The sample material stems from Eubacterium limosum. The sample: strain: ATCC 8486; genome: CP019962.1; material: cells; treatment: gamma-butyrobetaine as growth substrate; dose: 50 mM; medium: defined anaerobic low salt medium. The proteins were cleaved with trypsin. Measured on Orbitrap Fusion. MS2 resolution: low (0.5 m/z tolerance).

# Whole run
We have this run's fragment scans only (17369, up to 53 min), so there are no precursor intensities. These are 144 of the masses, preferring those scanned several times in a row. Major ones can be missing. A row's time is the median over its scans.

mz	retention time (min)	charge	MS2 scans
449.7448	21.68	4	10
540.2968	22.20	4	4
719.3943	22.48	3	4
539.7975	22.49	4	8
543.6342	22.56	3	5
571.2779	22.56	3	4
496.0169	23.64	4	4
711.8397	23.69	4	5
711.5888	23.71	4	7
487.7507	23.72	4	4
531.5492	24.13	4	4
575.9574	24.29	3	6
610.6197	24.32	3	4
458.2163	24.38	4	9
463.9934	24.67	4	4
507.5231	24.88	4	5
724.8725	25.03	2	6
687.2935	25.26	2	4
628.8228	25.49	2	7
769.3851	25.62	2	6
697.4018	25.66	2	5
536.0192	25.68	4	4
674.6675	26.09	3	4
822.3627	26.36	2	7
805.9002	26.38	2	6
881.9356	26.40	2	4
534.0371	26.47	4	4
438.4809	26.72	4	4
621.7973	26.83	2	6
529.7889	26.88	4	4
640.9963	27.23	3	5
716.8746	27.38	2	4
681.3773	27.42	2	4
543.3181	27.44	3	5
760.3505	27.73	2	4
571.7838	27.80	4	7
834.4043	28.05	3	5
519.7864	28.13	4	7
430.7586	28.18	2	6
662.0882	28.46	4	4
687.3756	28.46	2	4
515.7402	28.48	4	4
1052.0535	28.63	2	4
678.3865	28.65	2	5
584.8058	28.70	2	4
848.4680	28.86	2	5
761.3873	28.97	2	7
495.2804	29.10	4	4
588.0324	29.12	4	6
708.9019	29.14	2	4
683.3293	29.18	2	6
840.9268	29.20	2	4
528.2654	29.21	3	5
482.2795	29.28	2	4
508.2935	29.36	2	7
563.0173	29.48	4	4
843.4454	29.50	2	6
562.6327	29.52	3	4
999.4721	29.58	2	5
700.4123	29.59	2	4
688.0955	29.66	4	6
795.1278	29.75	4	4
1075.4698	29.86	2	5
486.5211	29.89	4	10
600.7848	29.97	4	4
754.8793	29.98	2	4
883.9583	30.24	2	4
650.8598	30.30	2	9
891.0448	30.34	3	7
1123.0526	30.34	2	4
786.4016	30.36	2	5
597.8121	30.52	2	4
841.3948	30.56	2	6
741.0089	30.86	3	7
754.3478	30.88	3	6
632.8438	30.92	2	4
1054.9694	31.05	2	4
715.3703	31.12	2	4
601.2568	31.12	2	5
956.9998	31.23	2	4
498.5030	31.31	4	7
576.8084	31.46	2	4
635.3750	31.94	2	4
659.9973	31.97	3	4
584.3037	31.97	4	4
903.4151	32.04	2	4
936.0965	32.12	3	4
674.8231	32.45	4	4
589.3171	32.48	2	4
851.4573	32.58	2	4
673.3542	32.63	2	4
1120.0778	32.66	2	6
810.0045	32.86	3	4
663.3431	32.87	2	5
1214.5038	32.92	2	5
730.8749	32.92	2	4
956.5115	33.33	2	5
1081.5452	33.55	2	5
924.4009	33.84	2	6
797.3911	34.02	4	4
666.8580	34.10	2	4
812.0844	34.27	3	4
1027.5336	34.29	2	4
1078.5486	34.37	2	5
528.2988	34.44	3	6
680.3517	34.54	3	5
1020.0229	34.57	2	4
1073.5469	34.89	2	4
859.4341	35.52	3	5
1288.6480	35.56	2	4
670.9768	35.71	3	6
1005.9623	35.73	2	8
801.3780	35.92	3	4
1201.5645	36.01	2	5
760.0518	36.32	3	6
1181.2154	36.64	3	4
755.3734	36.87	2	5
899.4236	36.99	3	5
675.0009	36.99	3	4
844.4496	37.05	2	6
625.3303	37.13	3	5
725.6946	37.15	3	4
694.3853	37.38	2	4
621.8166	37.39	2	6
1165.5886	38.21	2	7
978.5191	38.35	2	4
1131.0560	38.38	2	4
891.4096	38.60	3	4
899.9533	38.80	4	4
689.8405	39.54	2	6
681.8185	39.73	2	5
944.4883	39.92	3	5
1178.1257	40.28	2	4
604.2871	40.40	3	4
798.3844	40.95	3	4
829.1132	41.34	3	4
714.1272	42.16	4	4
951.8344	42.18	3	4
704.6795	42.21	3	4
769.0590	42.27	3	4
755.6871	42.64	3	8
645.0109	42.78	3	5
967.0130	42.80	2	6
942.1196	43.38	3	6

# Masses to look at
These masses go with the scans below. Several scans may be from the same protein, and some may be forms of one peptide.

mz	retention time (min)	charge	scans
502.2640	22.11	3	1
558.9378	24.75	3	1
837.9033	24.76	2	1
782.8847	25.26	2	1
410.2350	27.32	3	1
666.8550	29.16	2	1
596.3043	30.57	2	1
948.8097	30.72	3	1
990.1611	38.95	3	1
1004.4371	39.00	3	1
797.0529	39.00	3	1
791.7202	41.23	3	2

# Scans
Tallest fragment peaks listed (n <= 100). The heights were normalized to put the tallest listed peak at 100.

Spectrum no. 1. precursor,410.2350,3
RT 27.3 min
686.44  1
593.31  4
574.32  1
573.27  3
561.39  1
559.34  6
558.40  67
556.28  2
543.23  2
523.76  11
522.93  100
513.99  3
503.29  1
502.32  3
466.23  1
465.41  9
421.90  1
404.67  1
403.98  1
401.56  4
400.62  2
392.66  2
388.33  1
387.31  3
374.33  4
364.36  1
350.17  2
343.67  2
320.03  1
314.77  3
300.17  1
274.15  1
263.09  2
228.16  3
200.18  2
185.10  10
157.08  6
Peptide matches: {"IADDKIADLVR": 0.99}
Fragment matches: 387.31 y3 | 502.32 y4 | 573.27 y5 | 686.44 y6 | 343.67 y6++ | 465.41 y8++ | 522.93 y9++ | 558.40 y10++ | 185.10 b2 | 556.28 y5-NH3 | 503.29 y4 iso1 | 574.32 y5 iso1

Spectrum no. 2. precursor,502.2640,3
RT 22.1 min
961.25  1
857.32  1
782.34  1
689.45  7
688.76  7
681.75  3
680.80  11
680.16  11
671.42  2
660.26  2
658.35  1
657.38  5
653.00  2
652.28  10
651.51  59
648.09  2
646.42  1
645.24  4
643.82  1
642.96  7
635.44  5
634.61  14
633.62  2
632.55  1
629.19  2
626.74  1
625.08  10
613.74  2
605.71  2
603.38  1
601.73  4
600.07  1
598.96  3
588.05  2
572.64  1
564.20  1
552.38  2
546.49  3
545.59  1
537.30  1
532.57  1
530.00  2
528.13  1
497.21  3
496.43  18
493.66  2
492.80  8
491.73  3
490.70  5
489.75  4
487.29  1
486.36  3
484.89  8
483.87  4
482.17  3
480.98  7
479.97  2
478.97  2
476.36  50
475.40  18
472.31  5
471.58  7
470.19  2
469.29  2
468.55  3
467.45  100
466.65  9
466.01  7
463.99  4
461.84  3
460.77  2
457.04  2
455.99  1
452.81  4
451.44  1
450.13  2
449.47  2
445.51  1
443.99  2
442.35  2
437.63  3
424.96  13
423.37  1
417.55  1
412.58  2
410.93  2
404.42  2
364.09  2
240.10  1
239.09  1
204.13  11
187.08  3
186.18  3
Peptide matches: {"KQGEVDYLRPDGK": 0.99}
Fragment matches: 204.13 y2 | 424.96 y7++ | 625.08 y11++ | 657.38 b6 | 467.45 b8++ | 651.51 b11++ | 187.08 y2-NH3 | 680.16 b12++ or y12-H2O++ | 496.43 prec-H2O+++ | 658.35 b6 iso1

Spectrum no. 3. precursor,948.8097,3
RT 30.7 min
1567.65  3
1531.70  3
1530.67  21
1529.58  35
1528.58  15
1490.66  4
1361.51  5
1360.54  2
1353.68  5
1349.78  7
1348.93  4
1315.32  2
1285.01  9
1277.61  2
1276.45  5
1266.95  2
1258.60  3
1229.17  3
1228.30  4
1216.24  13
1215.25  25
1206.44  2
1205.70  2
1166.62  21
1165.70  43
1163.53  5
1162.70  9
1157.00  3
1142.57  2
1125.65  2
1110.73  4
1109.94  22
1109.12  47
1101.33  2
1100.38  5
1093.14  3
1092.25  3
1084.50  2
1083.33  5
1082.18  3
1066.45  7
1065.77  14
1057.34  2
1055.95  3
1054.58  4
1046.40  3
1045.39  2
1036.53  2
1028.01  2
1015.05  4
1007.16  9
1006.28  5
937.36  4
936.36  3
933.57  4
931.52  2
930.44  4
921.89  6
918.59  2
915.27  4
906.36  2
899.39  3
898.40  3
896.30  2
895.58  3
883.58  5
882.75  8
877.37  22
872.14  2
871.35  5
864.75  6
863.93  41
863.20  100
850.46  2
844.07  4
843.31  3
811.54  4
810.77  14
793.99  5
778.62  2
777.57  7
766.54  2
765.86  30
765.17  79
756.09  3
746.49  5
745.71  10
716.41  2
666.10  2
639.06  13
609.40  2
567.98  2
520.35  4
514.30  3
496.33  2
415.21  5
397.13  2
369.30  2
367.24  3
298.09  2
Peptide matches: {"VDTVVISTQHSADVDAATIREDMIEK selected as M+1": 0.99}
Fragment matches: 520.35 y4 | 1205.70 y10 | 639.06 y11++ | 1490.66 y13 | 745.71 y13++ | 882.75 y16++ | 1015.05 y18++ | 1065.77 y19++ | 1109.12 y20++ | 1165.70 y21++ | 1215.25 y22++ | 877.37 y24+++ | 415.21 b4 | 514.30 b5 | 1353.68 b13 | 1567.65 b15 | 1162.70 b22++ | 1228.30 b23++ | 1285.01 b24++ | 1258.60 y11-H2O | 298.09 b3-H2O | 496.33 b5-H2O | 609.40 b6-H2O | 810.77 y22+++ or b16-H2O++

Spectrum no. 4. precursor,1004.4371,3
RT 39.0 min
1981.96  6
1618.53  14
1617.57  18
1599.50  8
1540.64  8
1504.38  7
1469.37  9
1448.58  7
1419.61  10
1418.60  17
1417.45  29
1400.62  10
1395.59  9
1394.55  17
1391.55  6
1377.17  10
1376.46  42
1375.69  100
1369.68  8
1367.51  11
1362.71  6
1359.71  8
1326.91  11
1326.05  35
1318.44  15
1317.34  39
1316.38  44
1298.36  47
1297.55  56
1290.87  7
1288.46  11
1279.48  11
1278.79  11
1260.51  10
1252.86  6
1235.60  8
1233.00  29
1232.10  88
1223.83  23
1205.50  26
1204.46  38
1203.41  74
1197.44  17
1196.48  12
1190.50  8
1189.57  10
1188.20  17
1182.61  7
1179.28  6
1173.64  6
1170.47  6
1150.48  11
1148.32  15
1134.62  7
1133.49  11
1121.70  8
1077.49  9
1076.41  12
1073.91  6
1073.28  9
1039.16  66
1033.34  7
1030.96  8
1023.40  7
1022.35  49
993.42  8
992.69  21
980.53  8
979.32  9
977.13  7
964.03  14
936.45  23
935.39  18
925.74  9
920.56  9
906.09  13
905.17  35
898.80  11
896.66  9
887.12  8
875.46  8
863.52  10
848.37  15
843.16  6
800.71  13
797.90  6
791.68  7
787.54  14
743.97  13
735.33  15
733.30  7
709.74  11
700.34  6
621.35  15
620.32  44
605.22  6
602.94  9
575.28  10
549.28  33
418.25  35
Peptide matches: {"YGFDC(+57.02)ETC(+57.02)AVLTSIDEQSSDIAMGVDK": 0.99}
Fragment matches: 418.25 y4 | 549.28 y5 | 620.32 y6 | 733.30 y7 | 848.37 y8 | 935.39 y9 | 1022.35 y10 | 1150.48 y11 | 1279.48 y12 | 1394.55 y13 | 797.90 y15++ | 905.17 y17++ | 1033.34 b8 | 1203.41 b10 | 1316.38 b11 | 1417.45 b12 | 1504.38 b13 | 1617.57 b14 | 1039.16 b18++ | 1196.48 b21++ | 1232.10 b22++ | 1297.55 b23++ | 1326.05 b24++ | 1375.69 b25++ | 1133.49 y11-NH3 | 743.97 b13-H2O++ | 1076.41 a9 | 1288.46 b23-H2O++ or a11 | 621.35 y6 iso1 | 1023.40 y10 iso1 | 1134.62 y11-NH3 iso1 | 1204.46 b10 iso1 | 1317.34 b11 iso1 | 1395.59 y13 iso1 | 1418.60 b12 iso1 | 1618.53 b14 iso1

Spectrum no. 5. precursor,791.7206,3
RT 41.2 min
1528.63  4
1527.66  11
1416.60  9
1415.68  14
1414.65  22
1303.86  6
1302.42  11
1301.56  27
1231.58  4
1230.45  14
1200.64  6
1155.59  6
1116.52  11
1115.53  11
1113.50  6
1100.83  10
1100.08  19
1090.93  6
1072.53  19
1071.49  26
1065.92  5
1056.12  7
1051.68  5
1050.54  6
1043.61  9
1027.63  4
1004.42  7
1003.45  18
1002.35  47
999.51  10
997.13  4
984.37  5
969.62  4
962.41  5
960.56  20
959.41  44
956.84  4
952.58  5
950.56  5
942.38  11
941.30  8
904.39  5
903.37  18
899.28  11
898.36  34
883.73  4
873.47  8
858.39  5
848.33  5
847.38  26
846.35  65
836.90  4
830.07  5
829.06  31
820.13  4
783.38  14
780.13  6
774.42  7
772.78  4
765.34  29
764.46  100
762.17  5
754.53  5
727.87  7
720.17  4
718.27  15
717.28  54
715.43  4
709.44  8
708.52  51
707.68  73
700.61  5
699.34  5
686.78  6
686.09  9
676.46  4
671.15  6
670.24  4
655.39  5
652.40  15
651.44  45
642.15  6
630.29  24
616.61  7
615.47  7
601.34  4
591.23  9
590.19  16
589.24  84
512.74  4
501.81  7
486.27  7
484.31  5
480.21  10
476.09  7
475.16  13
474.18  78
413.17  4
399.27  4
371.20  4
Peptide matches: {"IC(+57.02)DQISDAVLDAIIEQDPMAR": 0.99}
Fragment matches: 474.18 y4 | 589.24 y5 | 846.35 y7 | 959.41 y8 | 480.21 y8++ | 1072.53 y9 | 1050.54 y19++ | 630.29 b5 | 903.37 b8 | 1002.35 b9 | 1115.53 b10 | 1230.45 b11 | 1301.56 b12 | 651.44 b12++ | 1414.65 b13 | 707.68 b13++ | 1527.66 b14 | 764.46 b14++ | 950.56 b17++ | 1100.08 b20++ | 942.38 y8-NH3 | 717.28 y6 or b6 | 829.06 y15++ or b15++ | 475.16 y4 iso1 | 590.19 y5 iso1 | 847.38 y7 iso1 | 904.39 b8 iso1 | 960.56 y8 iso1 | 1003.45 b9 iso1 | 1231.58 b11 iso1 | 1302.42 b12 iso1 | 1415.68 b13 iso1 | 1528.63 b14 iso1

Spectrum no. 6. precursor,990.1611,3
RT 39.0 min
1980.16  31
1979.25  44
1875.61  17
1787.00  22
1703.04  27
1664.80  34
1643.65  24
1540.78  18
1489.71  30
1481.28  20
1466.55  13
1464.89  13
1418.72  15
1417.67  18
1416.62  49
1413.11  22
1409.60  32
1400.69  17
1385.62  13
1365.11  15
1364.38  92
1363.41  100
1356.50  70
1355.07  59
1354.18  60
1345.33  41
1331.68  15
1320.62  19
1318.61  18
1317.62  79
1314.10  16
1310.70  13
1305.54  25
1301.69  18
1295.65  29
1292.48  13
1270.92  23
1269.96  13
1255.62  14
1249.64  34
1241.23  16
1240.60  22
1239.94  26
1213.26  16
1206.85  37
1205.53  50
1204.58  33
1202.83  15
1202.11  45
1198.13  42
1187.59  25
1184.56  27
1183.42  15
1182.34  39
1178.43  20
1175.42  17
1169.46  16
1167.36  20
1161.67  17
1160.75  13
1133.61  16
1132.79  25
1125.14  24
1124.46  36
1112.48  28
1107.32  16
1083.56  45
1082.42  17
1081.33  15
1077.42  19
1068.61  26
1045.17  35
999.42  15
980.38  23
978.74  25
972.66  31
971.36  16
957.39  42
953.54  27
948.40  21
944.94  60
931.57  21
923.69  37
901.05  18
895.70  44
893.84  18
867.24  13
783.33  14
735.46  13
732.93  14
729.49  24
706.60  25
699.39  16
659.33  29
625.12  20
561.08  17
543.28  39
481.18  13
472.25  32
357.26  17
Peptide matches: {"VAC(+57.02)ETSVSTGLVLVAGEITTNC(+57.02)YADIPK": 0.99}
Fragment matches: 357.26 y3 | 472.25 y4 | 543.28 y5 | 980.38 y8 | 1081.33 y9 | 1182.34 y10 | 1295.65 y11 | 1255.62 y24++ | 561.08 b5 | 1317.62 b13 | 1416.62 b14 | 1787.00 b18 | 893.84 b18++ | 944.94 b19++ | 1363.41 b26++ | 1310.70 y25-H2O++ | 735.46 b15-H2O++ | 1354.18 b26-H2O++ | 1204.58 b12 or y23++ | 1183.42 y10 iso1 | 1318.61 b13 iso1 | 1417.67 b14 iso1

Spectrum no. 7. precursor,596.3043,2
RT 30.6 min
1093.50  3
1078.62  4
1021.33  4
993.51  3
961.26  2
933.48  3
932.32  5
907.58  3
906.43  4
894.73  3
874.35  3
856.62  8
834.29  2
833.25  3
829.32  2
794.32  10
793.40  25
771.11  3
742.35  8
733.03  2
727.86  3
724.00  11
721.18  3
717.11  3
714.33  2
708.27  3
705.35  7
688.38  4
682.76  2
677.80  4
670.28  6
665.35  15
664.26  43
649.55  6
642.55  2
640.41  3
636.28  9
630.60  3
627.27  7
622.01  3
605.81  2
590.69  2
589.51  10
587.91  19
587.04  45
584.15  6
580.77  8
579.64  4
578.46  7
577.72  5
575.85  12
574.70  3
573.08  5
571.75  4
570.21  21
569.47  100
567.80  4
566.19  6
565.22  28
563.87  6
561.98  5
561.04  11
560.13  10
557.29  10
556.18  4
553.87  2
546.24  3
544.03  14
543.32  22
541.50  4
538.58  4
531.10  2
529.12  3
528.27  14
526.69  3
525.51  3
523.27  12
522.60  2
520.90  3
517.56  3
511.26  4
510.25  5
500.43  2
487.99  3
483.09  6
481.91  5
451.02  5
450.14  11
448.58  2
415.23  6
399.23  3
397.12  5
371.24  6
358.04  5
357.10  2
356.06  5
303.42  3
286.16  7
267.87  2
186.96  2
Peptide matches: {"IGDLEVDFAGR": 0.99}
Fragment matches: 450.14 y4 | 565.22 y5 | 664.26 y6 | 793.40 y7 | 906.43 y8 | 399.23 b4 | 528.27 b5 | 627.27 b6 | 742.35 b7 | 510.25 b5-H2O | 371.24 a4 | 587.04 prec-H2O++ | 529.12 b5 iso1 | 566.19 y5 iso1 | 665.35 y6 iso1 | 794.32 y7 iso1 | 907.58 y8 iso1

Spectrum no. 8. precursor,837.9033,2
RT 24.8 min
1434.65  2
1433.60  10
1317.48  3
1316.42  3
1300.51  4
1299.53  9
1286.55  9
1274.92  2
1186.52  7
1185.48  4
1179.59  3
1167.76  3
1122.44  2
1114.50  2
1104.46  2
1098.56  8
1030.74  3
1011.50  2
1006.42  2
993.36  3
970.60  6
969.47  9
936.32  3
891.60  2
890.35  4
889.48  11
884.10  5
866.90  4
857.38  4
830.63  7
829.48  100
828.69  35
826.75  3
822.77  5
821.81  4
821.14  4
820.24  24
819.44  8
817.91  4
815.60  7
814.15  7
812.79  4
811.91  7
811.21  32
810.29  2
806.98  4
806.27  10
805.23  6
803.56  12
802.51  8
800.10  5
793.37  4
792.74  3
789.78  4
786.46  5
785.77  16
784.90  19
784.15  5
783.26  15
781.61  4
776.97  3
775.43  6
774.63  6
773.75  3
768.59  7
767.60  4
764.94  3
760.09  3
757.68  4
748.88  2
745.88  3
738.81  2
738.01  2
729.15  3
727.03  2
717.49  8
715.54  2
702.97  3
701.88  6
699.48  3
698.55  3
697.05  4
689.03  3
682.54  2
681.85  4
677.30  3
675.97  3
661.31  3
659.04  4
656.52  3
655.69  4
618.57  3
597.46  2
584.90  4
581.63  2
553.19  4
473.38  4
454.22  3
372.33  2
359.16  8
Peptide matches: {"QLFTSESVTEGHPDK": 0.99}
Fragment matches: 359.16 y3 | 553.19 y5 | 783.26 y7 | 969.47 y9 | 1098.56 y10 | 1185.48 y11 | 1286.55 y12 | 1433.60 y13 | 793.37 b7 | 1122.44 b10 | 1179.59 b11 | 1104.46 b10-H2O | 1299.53 b12-NH3 | 828.69 prec-H2O++ | 784.15 y7 iso1 | 970.60 y9 iso1 | 1300.51 b12-NH3 iso1 | 1434.65 y13 iso1

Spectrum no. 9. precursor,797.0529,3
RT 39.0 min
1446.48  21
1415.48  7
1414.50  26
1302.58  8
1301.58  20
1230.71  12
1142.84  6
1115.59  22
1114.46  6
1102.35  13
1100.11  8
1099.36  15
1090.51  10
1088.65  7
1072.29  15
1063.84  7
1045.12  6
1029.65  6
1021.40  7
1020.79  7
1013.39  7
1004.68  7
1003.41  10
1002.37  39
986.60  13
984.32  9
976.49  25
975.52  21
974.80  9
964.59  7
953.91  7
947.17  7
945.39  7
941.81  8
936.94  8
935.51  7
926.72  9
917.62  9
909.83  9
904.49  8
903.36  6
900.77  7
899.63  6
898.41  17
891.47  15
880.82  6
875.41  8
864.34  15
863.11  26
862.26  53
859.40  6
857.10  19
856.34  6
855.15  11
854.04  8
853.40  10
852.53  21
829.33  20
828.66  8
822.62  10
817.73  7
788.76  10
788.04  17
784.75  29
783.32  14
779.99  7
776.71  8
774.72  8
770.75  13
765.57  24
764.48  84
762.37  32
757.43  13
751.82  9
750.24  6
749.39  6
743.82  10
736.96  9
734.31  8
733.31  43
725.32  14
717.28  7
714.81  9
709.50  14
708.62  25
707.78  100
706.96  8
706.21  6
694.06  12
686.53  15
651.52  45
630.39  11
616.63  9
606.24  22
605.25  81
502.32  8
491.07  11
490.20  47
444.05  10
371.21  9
Relative to scan 5, this peptide measures about 16.00 Da heavier. Shared peaks include that scan's b9, b10, b11, b12, b12++, b13, b13++ and b14++. Moved by the same mass: that scan's y4 to 490.20, y5 to 605.25, y7 to 862.26, y8 to 975.52, y9 to 1088.65.
Peptide matches: {"IC(+57.02)DQISDAVLDAIIEQDPM(+15.99)AR": 0.99}
Fragment matches: 490.20 y4 | 605.25 y5 | 733.31 y6 | 862.26 y7 | 975.52 y8 | 1088.65 y9 | 743.82 y13++ | 936.94 y17++ | 630.39 b5 | 717.28 b6 | 903.36 b8 | 1002.37 b9 | 1115.59 b10 | 1230.71 b11 | 1301.58 b12 | 651.52 b12++ | 1414.50 b13 | 707.78 b13++ | 764.48 b14++ | 875.41 a8 | 491.07 y4 iso1 | 606.24 y5 iso1 | 734.31 y6 iso1 | 863.11 y7 iso1 | 1003.41 b9 iso1 | 1302.58 b12 iso1 | 1415.48 b13 iso1

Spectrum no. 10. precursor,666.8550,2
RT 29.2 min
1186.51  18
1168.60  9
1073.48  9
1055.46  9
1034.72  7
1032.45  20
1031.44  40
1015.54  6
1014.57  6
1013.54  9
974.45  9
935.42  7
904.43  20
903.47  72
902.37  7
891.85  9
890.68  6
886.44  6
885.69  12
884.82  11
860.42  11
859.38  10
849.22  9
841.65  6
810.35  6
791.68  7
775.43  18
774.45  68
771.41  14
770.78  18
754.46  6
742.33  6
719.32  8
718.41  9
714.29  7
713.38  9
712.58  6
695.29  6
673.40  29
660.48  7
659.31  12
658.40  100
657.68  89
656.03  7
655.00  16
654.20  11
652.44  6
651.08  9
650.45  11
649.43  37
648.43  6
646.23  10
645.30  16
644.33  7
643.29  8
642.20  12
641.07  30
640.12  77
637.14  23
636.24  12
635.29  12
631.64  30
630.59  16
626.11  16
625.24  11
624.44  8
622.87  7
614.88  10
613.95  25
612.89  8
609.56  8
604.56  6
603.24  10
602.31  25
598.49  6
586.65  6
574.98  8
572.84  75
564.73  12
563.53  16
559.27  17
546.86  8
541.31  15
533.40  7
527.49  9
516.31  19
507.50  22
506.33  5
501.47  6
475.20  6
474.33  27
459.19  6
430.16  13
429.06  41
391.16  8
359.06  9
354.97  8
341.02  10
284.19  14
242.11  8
Peptide matches: {"TSIQETAQDVLK": 0.99}
Fragment matches: 474.33 y4 | 602.31 y5 | 673.40 y6 | 774.45 y7 | 903.47 y8 | 1031.44 y9 | 516.31 y9++ | 572.84 y10++ | 559.27 b5 | 859.38 b8 | 974.45 b9 | 1073.48 b10 | 1186.51 b11 | 886.44 y8-NH3 | 1013.54 y9-H2O | 284.19 b3-H2O | 541.31 b5-H2O | 713.38 b7-H2O | 1055.46 b10-H2O | 1168.60 b11-H2O | 657.68 prec-H2O++ | 475.20 y4 iso1 | 603.24 y5 iso1 | 775.43 y7 iso1 | 904.43 y8 iso1 | 1032.45 y9 iso1

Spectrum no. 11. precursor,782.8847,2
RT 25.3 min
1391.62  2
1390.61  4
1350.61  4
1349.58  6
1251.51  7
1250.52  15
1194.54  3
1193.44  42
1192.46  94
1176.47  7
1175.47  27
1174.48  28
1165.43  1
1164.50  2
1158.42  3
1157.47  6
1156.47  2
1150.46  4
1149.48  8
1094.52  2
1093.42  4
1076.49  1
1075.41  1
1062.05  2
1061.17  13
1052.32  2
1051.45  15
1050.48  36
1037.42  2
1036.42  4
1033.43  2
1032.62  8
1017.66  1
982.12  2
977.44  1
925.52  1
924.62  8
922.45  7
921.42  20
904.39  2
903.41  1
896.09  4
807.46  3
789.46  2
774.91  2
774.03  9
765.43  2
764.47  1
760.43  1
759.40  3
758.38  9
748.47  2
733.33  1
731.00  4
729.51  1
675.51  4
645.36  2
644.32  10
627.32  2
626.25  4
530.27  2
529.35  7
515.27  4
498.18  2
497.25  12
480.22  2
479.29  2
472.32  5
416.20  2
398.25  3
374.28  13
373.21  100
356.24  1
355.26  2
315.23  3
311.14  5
Peptide matches: {"SQVTVEYNDGVPTR": 0.99}
Fragment matches: 373.21 y3 | 472.32 y4 | 529.35 y5 | 758.38 y7 | 1050.48 y9 | 1149.48 y10 | 1250.52 y11 | 1349.58 y12 | 675.51 y12++ | 315.23 b3 | 416.20 b4 | 515.27 b5 | 807.46 b7 | 1036.42 b9 | 1093.42 b10 | 1192.46 b11 | 1390.61 b13 | 398.25 b4-H2O | 497.25 b5-H2O | 789.46 b7-H2O | 1075.41 b10-H2O | 1174.48 b11-H2O | 1164.50 a11 | 644.32 b6 or y6 | 921.42 y8 or b8 | 774.03 prec-H2O++ | 374.28 y3 iso1 | 530.27 y5 iso1 | 759.40 y7 iso1 | 1037.42 b9 iso1 | 1051.45 y9 iso1 | 1094.52 b10 iso1 | 1150.46 y10 iso1 | 1193.44 b11 iso1 | 1251.51 y11 iso1 | 1350.61 y12 iso1 | 1391.62 b13 iso1

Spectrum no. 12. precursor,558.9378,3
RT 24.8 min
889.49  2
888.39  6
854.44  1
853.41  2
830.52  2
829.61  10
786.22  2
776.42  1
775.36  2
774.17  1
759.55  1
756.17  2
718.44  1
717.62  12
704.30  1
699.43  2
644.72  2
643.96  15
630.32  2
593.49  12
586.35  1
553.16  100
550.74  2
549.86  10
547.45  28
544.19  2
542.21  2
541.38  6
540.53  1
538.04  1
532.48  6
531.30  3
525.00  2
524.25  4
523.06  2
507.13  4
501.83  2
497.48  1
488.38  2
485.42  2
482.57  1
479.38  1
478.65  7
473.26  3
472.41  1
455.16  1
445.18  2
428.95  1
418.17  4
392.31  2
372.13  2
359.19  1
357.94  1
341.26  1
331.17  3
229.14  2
Peptide matches: {"QLFTSESVTEGHPDK": 0.99}
Fragment matches: 392.31 y7++ | 485.42 y9++ | 549.86 y10++ | 593.49 y11++ | 643.96 y12++ | 717.62 y13++ | 473.26 b4-NH3 | 775.36 b7-H2O | 776.42 b7-H2O iso1

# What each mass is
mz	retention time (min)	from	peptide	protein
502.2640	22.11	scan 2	KQGEVDYLRPDGK	metK
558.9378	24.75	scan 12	QLFTSESVTEGHPDK	metK
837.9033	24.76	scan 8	QLFTSESVTEGHPDK	metK
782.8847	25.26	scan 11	SQVTVEYNDGVPTR	metK
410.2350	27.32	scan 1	IADDKIADLVR	metK
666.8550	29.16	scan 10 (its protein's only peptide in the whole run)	TSIQETAQDVLK	Phage holin (A0AAC9QUZ8) (rests on one peptide)
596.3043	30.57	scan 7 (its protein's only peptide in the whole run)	IGDLEVDFAGR	Stage 0 sporulation protein A homolog (A0AAC9QW51) (rests on one peptide)
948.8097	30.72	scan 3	VDTVVISTQHSADVDAATIREDMIEK selected as M+1	metK
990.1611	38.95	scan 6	VAC(+57.02)ETSVSTGLVLVAGEITTNC(+57.02)YADIPK	metK
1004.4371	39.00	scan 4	YGFDC(+57.02)ETC(+57.02)AVLTSIDEQSSDIAMGVDK	metK
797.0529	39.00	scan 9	IC(+57.02)DQISDAVLDAIIEQDPM(+15.99)AR	metK
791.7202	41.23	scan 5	IC(+57.02)DQISDAVLDAIIEQDPMAR	metK

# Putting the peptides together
- Scans 1, 2, 3, 4, 5, 6, 8, 9, 11 and 12: 8 peptides of S-adenosylmethionine synthase (metK, A0AAC9QVN8). These scans cover residues 4-67, 83-109, 164-216 and 331-341 of its 393 residues.